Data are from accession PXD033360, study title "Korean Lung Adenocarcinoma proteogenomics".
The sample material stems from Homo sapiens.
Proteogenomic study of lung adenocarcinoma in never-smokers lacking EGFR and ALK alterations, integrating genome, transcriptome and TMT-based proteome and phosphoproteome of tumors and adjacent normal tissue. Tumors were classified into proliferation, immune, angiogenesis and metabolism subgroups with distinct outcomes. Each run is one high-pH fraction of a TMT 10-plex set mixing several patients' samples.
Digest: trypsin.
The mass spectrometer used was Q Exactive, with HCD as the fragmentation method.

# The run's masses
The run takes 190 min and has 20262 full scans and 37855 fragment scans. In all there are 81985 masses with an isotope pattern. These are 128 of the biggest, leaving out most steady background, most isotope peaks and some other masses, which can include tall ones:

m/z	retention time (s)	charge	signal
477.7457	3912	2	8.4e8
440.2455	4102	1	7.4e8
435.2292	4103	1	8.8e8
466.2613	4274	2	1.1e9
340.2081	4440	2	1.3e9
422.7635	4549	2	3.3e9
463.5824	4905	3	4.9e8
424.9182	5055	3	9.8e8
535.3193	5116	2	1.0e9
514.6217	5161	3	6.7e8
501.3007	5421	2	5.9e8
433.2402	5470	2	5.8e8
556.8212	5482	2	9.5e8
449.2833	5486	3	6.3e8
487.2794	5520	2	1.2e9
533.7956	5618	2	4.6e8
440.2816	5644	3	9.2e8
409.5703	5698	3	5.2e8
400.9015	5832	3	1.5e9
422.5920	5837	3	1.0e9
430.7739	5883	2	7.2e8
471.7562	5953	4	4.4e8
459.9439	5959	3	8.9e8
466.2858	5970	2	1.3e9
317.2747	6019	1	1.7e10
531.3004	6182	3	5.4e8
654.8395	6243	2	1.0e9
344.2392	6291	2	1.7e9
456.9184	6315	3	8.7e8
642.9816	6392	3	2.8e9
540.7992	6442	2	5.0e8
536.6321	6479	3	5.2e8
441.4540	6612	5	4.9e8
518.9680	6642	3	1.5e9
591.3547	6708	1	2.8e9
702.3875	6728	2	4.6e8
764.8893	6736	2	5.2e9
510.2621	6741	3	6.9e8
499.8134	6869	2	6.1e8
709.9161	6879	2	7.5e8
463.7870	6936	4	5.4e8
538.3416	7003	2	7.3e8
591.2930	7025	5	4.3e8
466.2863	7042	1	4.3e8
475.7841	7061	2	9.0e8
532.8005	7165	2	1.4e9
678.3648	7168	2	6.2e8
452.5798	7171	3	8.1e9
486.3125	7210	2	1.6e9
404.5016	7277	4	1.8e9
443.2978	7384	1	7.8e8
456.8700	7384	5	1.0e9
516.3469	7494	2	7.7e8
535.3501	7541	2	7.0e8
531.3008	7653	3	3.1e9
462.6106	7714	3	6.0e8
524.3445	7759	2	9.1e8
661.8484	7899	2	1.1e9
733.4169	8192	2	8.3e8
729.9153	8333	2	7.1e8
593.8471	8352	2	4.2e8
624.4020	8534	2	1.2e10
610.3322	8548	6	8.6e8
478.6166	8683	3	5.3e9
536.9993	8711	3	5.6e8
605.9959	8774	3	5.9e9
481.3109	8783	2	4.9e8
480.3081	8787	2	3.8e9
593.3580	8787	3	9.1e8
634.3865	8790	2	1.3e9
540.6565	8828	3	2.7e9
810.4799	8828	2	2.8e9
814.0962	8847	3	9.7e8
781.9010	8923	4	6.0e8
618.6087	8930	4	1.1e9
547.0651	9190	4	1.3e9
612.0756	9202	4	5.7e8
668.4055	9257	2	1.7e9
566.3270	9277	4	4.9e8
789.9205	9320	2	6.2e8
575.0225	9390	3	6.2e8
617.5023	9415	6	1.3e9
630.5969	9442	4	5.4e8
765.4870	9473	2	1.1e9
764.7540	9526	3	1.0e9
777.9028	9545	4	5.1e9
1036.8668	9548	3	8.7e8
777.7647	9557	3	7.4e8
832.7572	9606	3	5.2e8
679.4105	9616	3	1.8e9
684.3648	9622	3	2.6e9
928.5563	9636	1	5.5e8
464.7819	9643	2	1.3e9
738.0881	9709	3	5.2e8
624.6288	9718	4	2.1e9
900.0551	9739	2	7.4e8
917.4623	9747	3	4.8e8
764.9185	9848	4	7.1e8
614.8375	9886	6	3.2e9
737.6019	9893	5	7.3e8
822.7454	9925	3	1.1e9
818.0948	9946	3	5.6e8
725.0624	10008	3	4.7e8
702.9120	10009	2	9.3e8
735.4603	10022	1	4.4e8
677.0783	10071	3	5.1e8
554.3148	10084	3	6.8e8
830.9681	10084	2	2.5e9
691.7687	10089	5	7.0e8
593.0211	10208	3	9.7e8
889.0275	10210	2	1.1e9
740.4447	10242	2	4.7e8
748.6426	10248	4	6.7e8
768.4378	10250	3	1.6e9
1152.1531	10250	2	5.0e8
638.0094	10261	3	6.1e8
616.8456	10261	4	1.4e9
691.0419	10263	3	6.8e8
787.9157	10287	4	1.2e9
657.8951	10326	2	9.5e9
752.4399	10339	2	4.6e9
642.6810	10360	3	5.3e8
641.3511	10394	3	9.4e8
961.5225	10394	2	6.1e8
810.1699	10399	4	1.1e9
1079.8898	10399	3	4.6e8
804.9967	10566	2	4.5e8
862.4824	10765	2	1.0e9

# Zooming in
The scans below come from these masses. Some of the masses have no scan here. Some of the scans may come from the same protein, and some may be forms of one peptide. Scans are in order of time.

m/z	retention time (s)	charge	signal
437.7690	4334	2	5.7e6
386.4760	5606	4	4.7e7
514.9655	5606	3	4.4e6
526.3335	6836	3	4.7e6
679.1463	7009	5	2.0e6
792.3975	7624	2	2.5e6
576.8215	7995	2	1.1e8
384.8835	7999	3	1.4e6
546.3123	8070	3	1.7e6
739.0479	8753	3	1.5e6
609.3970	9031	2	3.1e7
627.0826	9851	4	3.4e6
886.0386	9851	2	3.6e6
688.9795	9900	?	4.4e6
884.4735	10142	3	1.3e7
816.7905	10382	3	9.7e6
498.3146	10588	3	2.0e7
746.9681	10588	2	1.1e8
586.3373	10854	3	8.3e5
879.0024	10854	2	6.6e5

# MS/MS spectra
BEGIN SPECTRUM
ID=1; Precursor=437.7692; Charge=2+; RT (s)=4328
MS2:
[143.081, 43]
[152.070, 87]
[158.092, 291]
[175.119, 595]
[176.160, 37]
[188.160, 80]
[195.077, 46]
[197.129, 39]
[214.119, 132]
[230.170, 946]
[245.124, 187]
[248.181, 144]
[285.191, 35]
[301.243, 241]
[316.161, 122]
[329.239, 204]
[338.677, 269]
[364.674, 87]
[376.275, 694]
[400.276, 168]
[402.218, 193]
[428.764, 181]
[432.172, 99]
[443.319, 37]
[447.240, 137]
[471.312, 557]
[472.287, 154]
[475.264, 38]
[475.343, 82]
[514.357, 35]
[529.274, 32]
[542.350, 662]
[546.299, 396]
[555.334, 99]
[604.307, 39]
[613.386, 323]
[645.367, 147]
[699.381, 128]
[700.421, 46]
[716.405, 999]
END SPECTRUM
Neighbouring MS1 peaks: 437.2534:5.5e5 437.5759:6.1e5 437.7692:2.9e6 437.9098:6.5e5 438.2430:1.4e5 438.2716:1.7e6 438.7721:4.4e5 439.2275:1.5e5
What each peak is: 175.119 [y1], 475.264 [y5], 546.299 [y6], 329.239 [b1], 400.276 [b2], 471.312 [b3], 542.350 [b4], 613.386 [b5], 700.421 [b6], 158.092 [y1-NH3], 245.124 [y2-NH3], 316.161 [y3-NH3], 529.274 [y6-NH3], 301.243 [a1], 443.319 [a3], 514.357 [a4], 428.764 [precursor-H2O++], 143.081 [internal AA], 214.119 [internal AAA], 230.170 [tag ion]
Proposed sequence: [TMT6plex]-VAAAASR 0.99
Protein: Atlastin-3 (ATL3, Q6DD88)

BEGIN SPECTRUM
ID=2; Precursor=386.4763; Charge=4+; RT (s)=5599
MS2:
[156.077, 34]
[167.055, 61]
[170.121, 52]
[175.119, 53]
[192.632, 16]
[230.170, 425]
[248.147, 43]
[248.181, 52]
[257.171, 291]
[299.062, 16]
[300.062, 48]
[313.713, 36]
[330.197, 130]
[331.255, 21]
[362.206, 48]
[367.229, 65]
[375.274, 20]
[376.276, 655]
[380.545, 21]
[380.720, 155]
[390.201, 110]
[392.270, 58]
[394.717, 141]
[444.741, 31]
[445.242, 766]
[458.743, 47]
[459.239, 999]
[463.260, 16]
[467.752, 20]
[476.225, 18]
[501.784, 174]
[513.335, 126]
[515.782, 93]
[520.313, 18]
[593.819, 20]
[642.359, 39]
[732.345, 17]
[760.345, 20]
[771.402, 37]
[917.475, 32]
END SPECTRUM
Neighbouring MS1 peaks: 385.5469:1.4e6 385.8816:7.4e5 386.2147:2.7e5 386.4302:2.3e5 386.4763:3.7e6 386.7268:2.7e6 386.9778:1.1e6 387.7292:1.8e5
What each peak is: 376.276 [y1], 513.335 [y2], 257.171 [y2++], 313.713 [y3++], 390.201 [b1], 330.197 [b3++], 394.717 [b4++], 917.475 [b5], 459.239 [b5++], 515.782 [b6++], 642.359 [b3-NH3], 771.402 [b4-NH3], 362.206 [a1], 230.170 [tag ion]
Proposed sequence: [TMT6plex]-C[Carbamidomethyl]LREEIHK[TMT6plex] 0.99
Protein: Transmembrane emp24 domain-containing protein 10 (TMED10, P49755)

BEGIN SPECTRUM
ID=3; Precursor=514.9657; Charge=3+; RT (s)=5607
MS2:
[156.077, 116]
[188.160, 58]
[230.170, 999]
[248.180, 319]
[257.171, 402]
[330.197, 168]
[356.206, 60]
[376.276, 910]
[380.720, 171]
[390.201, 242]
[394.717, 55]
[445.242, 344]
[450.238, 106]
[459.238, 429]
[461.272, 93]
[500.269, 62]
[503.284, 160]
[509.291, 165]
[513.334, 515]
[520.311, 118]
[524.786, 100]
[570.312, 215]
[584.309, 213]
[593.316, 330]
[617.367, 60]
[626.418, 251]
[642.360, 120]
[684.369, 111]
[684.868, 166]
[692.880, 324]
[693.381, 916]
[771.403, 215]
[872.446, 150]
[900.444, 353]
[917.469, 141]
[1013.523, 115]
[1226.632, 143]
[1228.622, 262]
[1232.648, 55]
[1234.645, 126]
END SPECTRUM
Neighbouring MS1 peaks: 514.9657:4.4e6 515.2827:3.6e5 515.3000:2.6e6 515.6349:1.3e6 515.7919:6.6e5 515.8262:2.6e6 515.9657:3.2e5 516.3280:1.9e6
Same neutral mass as scan 2, in a different charge state and at about the same time. Recurring here: that scan's b1, b3++, b4++, b5, b5++, y1, y2 and y2++.
What each peak is: 376.276 [y1], 513.334 [y2], 257.171 [y2++], 626.418 [y3], 390.201 [b1], 503.284 [b2], 330.197 [b3++], 394.717 [b4++], 917.469 [b5], 459.238 [b5++], 584.309 [b7++], 642.360 [b3-NH3], 771.403 [b4-NH3], 900.444 [b5-NH3], 450.238 [b5-H2O++], 1013.523 [b6-NH3], 509.291 [precursor-NH3+++], 230.170 [tag ion]
Proposed sequence: [TMT6plex]-C[Carbamidomethyl]LREEIHK[TMT6plex] 0.99
Protein: Transmembrane emp24 domain-containing protein 10 (TMED10, P49755)

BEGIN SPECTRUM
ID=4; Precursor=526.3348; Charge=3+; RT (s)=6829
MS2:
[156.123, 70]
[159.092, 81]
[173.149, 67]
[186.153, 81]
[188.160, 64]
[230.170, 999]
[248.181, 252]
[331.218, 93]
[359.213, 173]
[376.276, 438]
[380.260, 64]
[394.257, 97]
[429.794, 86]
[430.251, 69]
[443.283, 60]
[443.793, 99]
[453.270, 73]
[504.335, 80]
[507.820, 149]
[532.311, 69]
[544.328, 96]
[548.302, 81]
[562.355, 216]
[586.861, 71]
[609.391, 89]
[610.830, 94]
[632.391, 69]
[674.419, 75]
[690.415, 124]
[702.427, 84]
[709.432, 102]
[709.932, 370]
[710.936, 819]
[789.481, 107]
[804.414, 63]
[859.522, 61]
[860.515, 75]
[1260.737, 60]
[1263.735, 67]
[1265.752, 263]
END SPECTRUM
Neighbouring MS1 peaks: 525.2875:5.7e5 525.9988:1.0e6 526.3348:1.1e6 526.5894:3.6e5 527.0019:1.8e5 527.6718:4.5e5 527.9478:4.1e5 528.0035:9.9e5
What each peak is: 376.276 [y1], 562.355 [y2], 690.415 [y3], 789.481 [y4], 609.391 [y6++], 359.213 [b1], 430.251 [b2], 394.257 [b3++], 443.793 [b4++], 507.820 [b5++], 331.218 [a1], 159.092 [Imm-W], 230.170 [tag ion]
Proposed sequence: [TMT6plex]-EAK[TMT6plex]VQWK[TMT6plex] at M+1 0.99
Protein: Immunoglobulin kappa constant (IGKC, P01834) (or a close relative)

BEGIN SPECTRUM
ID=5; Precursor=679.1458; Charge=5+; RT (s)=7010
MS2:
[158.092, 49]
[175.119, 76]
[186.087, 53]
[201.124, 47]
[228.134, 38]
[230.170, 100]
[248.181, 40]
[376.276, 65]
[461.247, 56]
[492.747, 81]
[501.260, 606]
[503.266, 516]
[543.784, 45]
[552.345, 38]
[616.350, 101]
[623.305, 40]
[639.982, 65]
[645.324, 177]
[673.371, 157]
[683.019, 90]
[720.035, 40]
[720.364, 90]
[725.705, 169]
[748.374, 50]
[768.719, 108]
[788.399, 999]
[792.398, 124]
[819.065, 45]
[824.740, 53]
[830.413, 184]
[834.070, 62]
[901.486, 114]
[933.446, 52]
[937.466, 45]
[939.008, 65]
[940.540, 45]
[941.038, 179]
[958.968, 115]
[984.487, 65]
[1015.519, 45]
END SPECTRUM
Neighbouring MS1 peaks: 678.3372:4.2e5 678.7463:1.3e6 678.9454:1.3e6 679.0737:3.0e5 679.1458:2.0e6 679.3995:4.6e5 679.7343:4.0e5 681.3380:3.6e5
What each peak is: 175.119 [y1], 461.247 [y4], 501.260 [y9++], 645.324 [y17+++], 683.019 [y18+++], 725.705 [y19+++], 768.719 [y20+++], 792.398 [y21+++], 830.413 [y22+++], 503.266 [b3], 616.350 [b4], 673.371 [b5], 788.399 [b6], 901.486 [b7], 1015.519 [b8], 158.092 [y1-NH3], 984.487 [y9-NH3], 492.747 [y9-NH3++], 958.968 [y17-NH3++], 186.087 [internal NA], 228.134 [internal IN], 230.170 [tag ion]
Proposed sequence: [TMT6plex]-TGDLGDINAEQLPGREHLNEPGTREGQTR at M+2 0.80; alternatively [TMT6plex]-TGDLGDINAEQLPGREHLN[Deamidated]EPGTREGQTR at M+1 0.05
Protein: Phospholipase A-2-activating protein (PLAA, Q9Y263)

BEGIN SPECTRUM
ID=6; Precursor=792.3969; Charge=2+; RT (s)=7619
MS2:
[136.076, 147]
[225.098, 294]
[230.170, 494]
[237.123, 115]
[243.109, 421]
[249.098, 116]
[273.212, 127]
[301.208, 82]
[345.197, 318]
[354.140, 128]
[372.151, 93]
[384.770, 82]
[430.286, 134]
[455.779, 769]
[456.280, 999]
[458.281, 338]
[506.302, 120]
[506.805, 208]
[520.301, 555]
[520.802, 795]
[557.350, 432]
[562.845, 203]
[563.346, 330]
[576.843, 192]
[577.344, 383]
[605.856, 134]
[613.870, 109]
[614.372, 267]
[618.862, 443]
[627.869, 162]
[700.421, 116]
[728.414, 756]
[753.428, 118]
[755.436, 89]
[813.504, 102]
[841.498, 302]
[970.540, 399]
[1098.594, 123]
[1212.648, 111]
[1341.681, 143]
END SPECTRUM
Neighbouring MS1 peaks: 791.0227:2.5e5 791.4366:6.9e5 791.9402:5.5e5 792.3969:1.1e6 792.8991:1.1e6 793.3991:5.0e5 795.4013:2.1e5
What each peak is: 243.109 [y2], 372.151 [y3], 345.197 [b1], 458.281 [b2], 557.350 [b3], 614.372 [b4], 728.414 [b5], 841.498 [b6], 970.540 [b7], 1098.594 [b8], 1212.648 [b9], 1341.681 [b10], 225.098 [y2-H2O], 354.140 [y3-H2O], 430.286 [a2], 700.421 [a5], 813.504 [a6], 230.170 [tag ion]
Proposed sequence: [TMT6plex]-DLVGNIEQNEHS 0.99
Protein: Macrophage mannose receptor 1 (MRC1, P22897)

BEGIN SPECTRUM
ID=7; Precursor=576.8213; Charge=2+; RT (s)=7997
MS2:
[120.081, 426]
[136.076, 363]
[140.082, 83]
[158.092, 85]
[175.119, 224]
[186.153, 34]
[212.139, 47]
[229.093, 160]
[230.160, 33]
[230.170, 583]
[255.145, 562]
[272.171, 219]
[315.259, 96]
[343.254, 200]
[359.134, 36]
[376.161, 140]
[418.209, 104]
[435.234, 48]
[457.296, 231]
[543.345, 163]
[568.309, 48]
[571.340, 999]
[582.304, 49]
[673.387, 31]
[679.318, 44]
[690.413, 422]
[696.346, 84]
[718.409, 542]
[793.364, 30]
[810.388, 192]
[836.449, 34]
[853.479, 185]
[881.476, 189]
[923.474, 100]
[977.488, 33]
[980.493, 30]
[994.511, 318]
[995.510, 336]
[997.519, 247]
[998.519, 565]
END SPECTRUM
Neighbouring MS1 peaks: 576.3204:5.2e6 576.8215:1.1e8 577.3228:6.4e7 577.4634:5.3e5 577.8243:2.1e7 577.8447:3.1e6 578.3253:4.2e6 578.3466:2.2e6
What each peak is: 175.119 [y1], 272.171 [y2], 435.234 [y3], 582.304 [y4], 696.346 [y5], 810.388 [y6], 343.254 [b1], 457.296 [b2], 571.340 [b3], 718.409 [b4], 881.476 [b5], 158.092 [y1-NH3], 255.145 [y2-NH3], 418.209 [y3-NH3], 679.318 [y5-NH3], 793.364 [y6-NH3], 315.259 [a1], 543.345 [a3], 690.413 [a4], 853.479 [a5], 568.309 [precursor-NH3++], 229.093 [internal NN], 376.161 [internal NNF], 120.081 [Imm-F], 136.076 [Imm-Y], 230.170 [tag ion]
Proposed sequence: [TMT6plex]-LNNFYPR 0.99
Protein: Immunoglobulin kappa constant (IGKC, P01834) (or a close relative)

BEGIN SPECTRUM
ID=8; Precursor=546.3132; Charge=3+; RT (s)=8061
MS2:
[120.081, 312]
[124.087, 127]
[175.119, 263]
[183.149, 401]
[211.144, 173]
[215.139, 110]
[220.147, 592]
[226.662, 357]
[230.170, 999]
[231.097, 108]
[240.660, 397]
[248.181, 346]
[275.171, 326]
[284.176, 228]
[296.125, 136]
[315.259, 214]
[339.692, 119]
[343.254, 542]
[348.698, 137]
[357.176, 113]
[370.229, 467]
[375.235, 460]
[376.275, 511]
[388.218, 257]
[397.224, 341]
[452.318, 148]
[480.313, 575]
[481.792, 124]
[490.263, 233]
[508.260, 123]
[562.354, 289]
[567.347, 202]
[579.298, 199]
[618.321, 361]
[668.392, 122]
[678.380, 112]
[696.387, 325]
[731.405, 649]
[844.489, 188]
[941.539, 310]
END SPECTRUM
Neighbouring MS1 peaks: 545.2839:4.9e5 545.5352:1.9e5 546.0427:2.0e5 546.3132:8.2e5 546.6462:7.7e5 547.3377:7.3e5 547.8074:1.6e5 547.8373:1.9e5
What each peak is: 175.119 [y1], 375.235 [y3], 490.263 [y4], 618.321 [y5], 731.405 [y6], 844.489 [y7], 941.539 [y8], 343.254 [b1], 480.313 [b2], 240.660 [b2++], 567.347 [b3], 284.176 [b3++], 696.387 [b4], 348.698 [b4++], 397.224 [b5++], 275.171 [b3-H2O++], 678.380 [b4-H2O], 339.692 [b4-H2O++], 388.218 [b5-H2O++], 315.259 [a1], 452.318 [a2], 668.392 [a4], 183.149 [internal PI-CO], 211.144 [internal PI], 357.176 [internal LQD], 230.170 [tag ion]
Proposed sequence: [TMT6plex]-LHSEPILQDLSR 0.99
Protein: DNA-directed RNA polymerase, mitochondrial (POLRMT, O00411)

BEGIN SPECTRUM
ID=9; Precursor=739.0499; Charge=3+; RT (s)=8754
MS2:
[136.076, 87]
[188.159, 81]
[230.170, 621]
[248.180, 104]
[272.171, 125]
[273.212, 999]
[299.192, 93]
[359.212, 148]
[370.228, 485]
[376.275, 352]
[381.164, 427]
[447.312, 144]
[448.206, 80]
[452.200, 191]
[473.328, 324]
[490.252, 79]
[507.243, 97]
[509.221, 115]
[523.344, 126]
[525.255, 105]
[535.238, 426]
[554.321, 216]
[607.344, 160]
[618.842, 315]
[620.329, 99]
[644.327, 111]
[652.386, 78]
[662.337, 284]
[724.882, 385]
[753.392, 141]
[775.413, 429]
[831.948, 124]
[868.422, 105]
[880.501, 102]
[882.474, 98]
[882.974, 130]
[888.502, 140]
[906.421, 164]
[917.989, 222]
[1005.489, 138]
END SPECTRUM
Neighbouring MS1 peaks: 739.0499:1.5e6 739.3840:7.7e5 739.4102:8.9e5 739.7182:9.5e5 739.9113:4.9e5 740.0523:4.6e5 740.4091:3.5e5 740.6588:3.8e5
What each peak is: 376.275 [y1], 523.344 [y2], 652.386 [y3], 880.501 [y5], 554.321 [y7++], 618.842 [y8++], 724.882 [y10++], 775.413 [y11++], 831.948 [y12++], 882.474 [y13++], 917.989 [y14++], 381.164 [b1], 452.200 [b2], 535.238 [b3-H2O], 525.255 [a3], 230.170 [tag ion], 882.974 [y13++ 13C]
Proposed sequence: [TMT6plex]-C[Trioxidation]ATITPDEARVEEFK[TMT6plex] 0.90
Protein: Isocitrate dehydrogenase [NADP], mitochondrial (IDH2, P48735)

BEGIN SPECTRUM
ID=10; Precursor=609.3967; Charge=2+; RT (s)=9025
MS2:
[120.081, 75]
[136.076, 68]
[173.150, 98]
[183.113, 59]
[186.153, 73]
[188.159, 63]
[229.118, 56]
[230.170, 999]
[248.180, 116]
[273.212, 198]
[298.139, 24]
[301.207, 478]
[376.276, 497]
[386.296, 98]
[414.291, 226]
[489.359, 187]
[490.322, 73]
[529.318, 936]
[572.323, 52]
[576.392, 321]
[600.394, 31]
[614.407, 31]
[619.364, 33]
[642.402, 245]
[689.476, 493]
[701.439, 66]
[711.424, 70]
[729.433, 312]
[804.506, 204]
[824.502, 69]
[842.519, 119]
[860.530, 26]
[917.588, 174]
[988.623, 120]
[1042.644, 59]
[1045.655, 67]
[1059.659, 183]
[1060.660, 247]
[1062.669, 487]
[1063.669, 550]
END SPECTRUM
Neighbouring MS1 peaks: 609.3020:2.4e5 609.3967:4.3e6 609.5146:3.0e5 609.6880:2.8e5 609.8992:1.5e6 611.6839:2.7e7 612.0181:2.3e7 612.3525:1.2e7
What each peak is: 376.276 [y1], 489.359 [y2], 576.392 [y3], 689.476 [y4], 804.506 [y5], 917.588 [y6], 301.207 [b1], 414.291 [b2], 529.318 [b3], 642.402 [b4], 729.433 [b5], 842.519 [b6], 711.424 [b5-H2O], 824.502 [b6-H2O], 273.212 [a1], 386.296 [a2], 614.407 [a4], 701.439 [a5], 600.394 [precursor-H2O++], 229.118 [internal LD], 230.170 [tag ion]
Proposed sequence: [TMT6plex]-ALDLSLK[TMT6plex] 0.90; alternatively [TMT6plex]-ALDISIK[TMT6plex] 0.10
Protein: Inter-alpha-trypsin inhibitor heavy chain H3 (ITIH3, Q06033) (or a close relative)

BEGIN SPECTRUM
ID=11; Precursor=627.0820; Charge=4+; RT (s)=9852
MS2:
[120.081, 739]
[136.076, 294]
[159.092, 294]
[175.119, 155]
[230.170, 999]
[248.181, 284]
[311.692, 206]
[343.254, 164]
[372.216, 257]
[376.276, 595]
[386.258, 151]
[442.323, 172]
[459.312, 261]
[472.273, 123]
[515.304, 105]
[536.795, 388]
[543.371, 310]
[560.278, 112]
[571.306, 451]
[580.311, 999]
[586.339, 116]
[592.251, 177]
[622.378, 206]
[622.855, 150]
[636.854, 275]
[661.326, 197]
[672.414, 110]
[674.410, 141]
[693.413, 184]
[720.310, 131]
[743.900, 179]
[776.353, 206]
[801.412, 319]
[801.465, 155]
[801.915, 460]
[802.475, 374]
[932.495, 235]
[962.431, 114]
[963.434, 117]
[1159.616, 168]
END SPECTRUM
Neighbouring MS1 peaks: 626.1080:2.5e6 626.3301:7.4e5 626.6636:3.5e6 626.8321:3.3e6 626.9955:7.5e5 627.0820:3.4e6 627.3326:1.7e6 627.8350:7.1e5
What each peak is: 376.276 [y1], 372.216 [b4++], 472.273 [b6++], 536.795 [b7++], 1159.616 [b8], 580.311 [b8++], 636.854 [b9++], 743.900 [b11++], 801.412 [b12++], 459.312 [y2-CH4SO], 622.378 [y3-CH4SO], 693.413 [y4-CH4SO], 571.306 [b8-H2O++], 120.081 [Imm-F], 136.076 [Imm-Y], 230.170 [tag ion], 801.915 [b12++ 13C]
Proposed sequence: [TMT6plex]-RLEDLSESIVN[Deamidated]DFAYM[Oxidation]K[TMT6plex] 0.90; alternatively [TMT6plex]-RLEDLSESIVNDFAYM[Oxidation]K[TMT6plex] at M+1 0.05
Protein: Transmembrane emp24 domain-containing protein 10 (TMED10, P49755)

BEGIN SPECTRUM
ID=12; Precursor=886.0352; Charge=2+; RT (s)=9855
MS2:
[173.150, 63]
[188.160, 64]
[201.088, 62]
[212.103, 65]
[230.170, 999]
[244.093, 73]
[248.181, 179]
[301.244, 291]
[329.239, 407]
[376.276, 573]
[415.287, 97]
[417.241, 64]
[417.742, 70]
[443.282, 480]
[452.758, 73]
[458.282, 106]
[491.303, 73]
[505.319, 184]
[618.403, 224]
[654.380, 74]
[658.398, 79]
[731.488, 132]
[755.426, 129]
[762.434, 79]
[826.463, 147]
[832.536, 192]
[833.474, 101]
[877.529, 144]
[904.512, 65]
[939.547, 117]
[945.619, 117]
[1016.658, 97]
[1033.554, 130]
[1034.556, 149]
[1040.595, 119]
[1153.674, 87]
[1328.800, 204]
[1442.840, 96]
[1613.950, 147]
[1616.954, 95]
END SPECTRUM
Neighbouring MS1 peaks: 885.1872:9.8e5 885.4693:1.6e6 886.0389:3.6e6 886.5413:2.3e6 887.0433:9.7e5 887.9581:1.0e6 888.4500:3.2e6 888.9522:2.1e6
What each peak is: 376.276 [y1], 505.319 [y2], 618.403 [y3], 731.488 [y4], 832.536 [y5], 945.619 [y6], 1016.658 [y7], 1328.800 [y10], 1442.840 [y11], 329.239 [b1], 443.282 [b2], 654.380 [b4], 755.426 [b5], 826.463 [b6], 939.547 [b7], 1040.595 [b8], 1153.674 [b9], 301.244 [a1], 415.287 [a2], 877.529 [precursor-NH3++], 212.103 [internal NP], 230.170 [tag ion]
Proposed sequence: [TMT6plex]-VNPNTALTLLEK[TMT6plex] 0.90
Protein: Exocyst complex component 6 (EXOC6, Q8TAG9)

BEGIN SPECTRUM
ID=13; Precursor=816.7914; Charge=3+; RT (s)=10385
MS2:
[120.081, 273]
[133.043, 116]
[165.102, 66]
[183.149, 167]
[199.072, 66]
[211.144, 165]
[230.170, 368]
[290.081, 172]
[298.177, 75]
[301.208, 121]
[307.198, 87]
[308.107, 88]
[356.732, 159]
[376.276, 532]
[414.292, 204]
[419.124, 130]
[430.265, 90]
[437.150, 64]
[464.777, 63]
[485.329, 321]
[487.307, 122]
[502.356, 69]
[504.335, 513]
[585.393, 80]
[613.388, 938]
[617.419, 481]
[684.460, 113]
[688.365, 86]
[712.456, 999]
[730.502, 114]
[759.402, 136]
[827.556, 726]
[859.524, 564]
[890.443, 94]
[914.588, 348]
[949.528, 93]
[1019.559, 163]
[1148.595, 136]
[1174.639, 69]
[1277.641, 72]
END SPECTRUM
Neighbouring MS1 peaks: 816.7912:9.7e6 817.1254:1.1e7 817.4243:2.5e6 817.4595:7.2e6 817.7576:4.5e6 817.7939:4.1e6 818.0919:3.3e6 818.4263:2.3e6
What each peak is: 376.276 [y1], 504.335 [y2], 617.419 [y3], 730.502 [y4], 827.556 [y5], 914.588 [y6], 301.208 [b1], 414.292 [b2], 485.329 [b3], 613.388 [b4], 712.456 [b5], 859.524 [b6], 1019.559 [b7], 1148.595 [b8], 1277.641 [b9], 487.307 [y2-NH3], 585.393 [a4], 684.460 [a5], 183.149 [internal PL-CO], 211.144 [internal PL], 290.081 [internal C[Carbamidomethyl]E], 298.177 [internal LSP], 308.107 [internal FC[Carbamidomethyl]], 419.124 [internal C[Carbamidomethyl]EE], 437.150 [internal FC[Carbamidomethyl]E], 120.081 [Imm-F], 133.043 [Imm-C(cam)], 230.170 [tag ion]
Proposed sequence: [TMT6plex]-ALAQVFC[Carbamidomethyl]EESGLSPLLQK[TMT6plex] 0.99
Protein: Sec1 family domain-containing protein 2 (SCFD2, Q8WU76)
Probably co-isolated: [TMT6plex]-MQAQAMLEGSPQLNMVGLFR, 3+, precursor 817.42. Ions: 688.365 [b4], 759.402 [b5], 890.443 [b6], 949.528 [y8], 1174.639 [y10]

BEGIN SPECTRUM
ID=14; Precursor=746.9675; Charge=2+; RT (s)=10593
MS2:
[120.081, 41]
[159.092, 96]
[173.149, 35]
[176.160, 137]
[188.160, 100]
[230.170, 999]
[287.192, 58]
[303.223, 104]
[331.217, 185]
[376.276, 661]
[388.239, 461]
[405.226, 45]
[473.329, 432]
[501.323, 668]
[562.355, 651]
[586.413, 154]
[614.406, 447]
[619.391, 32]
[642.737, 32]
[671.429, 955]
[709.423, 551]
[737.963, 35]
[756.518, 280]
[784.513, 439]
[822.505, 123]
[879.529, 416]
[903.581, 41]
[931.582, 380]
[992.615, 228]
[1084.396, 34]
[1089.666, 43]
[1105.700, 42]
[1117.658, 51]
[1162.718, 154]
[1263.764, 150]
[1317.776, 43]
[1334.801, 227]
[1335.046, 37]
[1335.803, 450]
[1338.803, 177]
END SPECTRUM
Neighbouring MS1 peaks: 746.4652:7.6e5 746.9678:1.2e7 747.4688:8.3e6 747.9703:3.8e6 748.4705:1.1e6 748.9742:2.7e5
What each peak is: 376.276 [y1], 562.355 [y2], 709.423 [y3], 822.505 [y4], 879.529 [y5], 992.615 [y6], 1105.700 [y7], 1162.718 [y8], 331.217 [b1], 388.239 [b2], 501.323 [b3], 614.406 [b4], 671.429 [b5], 784.513 [b6], 931.582 [b7], 1117.658 [b8], 303.223 [a1], 473.329 [a3], 586.413 [a4], 756.518 [a6], 903.581 [a7], 1089.666 [a8], 737.963 [precursor-H2O++], 120.081 [Imm-F], 159.092 [Imm-W], 230.170 [tag ion]
Proposed sequence: [TMT6plex]-TGLLGIFWK[TMT6plex] 0.99
Protein: Protein kish-A (TMEM167A, Q8TBQ9)

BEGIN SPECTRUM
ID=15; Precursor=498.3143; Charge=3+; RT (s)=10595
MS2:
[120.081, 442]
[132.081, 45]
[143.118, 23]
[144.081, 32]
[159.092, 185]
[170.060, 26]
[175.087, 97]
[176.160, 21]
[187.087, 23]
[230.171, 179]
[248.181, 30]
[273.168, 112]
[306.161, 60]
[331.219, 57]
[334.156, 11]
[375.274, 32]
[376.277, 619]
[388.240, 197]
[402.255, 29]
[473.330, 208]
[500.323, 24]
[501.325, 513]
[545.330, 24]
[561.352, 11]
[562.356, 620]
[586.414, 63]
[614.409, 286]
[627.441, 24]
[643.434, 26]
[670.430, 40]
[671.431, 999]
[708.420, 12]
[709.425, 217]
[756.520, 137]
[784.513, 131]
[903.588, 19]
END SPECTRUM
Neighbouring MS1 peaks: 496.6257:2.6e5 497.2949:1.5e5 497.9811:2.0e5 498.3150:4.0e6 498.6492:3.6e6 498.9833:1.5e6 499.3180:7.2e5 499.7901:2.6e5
Same neutral mass as scan 14, in a different charge state and at about the same time. Recurring here: scan 14's b2, b3, b4, b5, b6, y1, y2 and y3.
What each peak is: 376.277 [y1], 562.356 [y2], 709.425 [y3], 331.219 [b1], 388.240 [b2], 501.325 [b3], 614.409 [b4], 671.431 [b5], 784.513 [b6], 545.330 [y2-NH3], 273.168 [y2-NH3++], 473.330 [a3], 586.414 [a4], 643.434 [a5], 756.520 [a6], 306.161 [internal FW-CO], 334.156 [internal FW], 120.081 [Imm-F], 159.092 [Imm-W], 230.171 [tag ion]
Proposed sequence: [TMT6plex]-TGLLGIFWK[TMT6plex] 0.99
Protein: Protein kish-A (TMEM167A, Q8TBQ9)

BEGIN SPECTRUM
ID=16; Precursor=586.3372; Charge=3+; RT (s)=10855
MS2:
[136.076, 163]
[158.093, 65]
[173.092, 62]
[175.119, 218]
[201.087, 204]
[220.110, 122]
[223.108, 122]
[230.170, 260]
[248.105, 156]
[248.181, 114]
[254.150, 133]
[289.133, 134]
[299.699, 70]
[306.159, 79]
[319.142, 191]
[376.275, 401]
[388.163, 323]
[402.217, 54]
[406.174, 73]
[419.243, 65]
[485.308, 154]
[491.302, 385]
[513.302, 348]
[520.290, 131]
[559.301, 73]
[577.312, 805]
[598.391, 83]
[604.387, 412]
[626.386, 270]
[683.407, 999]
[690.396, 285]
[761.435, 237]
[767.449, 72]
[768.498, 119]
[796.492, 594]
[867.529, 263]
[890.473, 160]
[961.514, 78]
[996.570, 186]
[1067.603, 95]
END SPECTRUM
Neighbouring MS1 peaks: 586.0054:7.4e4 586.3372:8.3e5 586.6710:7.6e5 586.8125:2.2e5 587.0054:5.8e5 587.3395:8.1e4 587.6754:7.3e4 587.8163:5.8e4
What each peak is: 175.119 [y1], 306.159 [y2], 419.243 [y3], 520.290 [y4], 577.312 [y5], 690.396 [y6], 761.435 [y7], 890.473 [y8], 961.514 [y9], 513.302 [b2], 626.386 [b3], 683.407 [b4], 796.492 [b5], 867.529 [b6], 996.570 [b7], 1067.603 [b8], 158.093 [y1-NH3], 289.133 [y2-NH3], 402.217 [y3-NH3], 559.301 [y5-H2O], 485.308 [a2], 598.391 [a3], 768.498 [a5], 173.092 [internal AE-CO], 201.087 [internal AE], 230.170 [tag ion]
Proposed sequence: [TMT6plex]-PWIGLAEALGTLMR 0.99
Protein: D-3-phosphoglycerate dehydrogenase (PHGDH, O43175)

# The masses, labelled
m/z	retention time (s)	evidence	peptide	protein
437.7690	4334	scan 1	[TMT6plex]-VAAAASR	ATL3
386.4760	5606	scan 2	[TMT6plex]-C[Carbamidomethyl]LREEIHK[TMT6plex]	TMED10
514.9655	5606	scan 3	[TMT6plex]-C[Carbamidomethyl]LREEIHK[TMT6plex]	TMED10
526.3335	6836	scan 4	[TMT6plex]-EAK[TMT6plex]VQWK[TMT6plex] at M+1	IGKC (or a close relative)
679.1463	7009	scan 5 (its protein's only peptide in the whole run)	[TMT6plex]-TGDLGDINAEQLPGREHLNEPGTREGQTR at M+2 (uncertain)	PLAA (rests on one peptide)
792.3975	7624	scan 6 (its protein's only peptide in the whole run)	[TMT6plex]-DLVGNIEQNEHS	MRC1 (rests on one peptide)
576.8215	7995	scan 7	[TMT6plex]-LNNFYPR	IGKC (or a close relative)
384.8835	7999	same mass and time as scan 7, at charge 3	[TMT6plex]-LNNFYPR	IGKC (or a close relative)
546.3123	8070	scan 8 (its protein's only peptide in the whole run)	[TMT6plex]-LHSEPILQDLSR	POLRMT (rests on one peptide)
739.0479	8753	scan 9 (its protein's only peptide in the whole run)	[TMT6plex]-C[Trioxidation]ATITPDEARVEEFK[TMT6plex]	IDH2 (rests on one peptide)
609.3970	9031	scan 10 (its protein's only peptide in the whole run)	[TMT6plex]-ALDLSLK[TMT6plex]	ITIH3 (or a close relative) (rests on one peptide)
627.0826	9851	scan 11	[TMT6plex]-RLEDLSESIVN[Deamidated]DFAYM[Oxidation]K[TMT6plex]	TMED10
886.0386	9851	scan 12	[TMT6plex]-VNPNTALTLLEK[TMT6plex]	EXOC6
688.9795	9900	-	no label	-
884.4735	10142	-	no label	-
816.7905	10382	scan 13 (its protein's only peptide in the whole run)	[TMT6plex]-ALAQVFC[Carbamidomethyl]EESGLSPLLQK[TMT6plex]	SCFD2 (rests on one peptide)
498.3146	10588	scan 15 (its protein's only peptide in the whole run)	[TMT6plex]-TGLLGIFWK[TMT6plex]	TMEM167A (rests on one peptide)
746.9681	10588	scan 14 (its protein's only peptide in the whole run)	[TMT6plex]-TGLLGIFWK[TMT6plex]	TMEM167A (rests on one peptide)
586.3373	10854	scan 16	[TMT6plex]-PWIGLAEALGTLMR	PHGDH
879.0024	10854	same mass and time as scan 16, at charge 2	[TMT6plex]-PWIGLAEALGTLMR	PHGDH

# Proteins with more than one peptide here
- Scans 2, 3 and 11: 2 peptides of Transmembrane emp24 domain-containing protein 10 (TMED10, P49755). These scans cover residues 43-50 and 153-169 of its 219 residues.
- Scans 4 and 7: 2 peptides of Immunoglobulin kappa constant (IGKC, P01834). These scans cover residues 29-42 of its 107 residues. Each could also come from a close relative.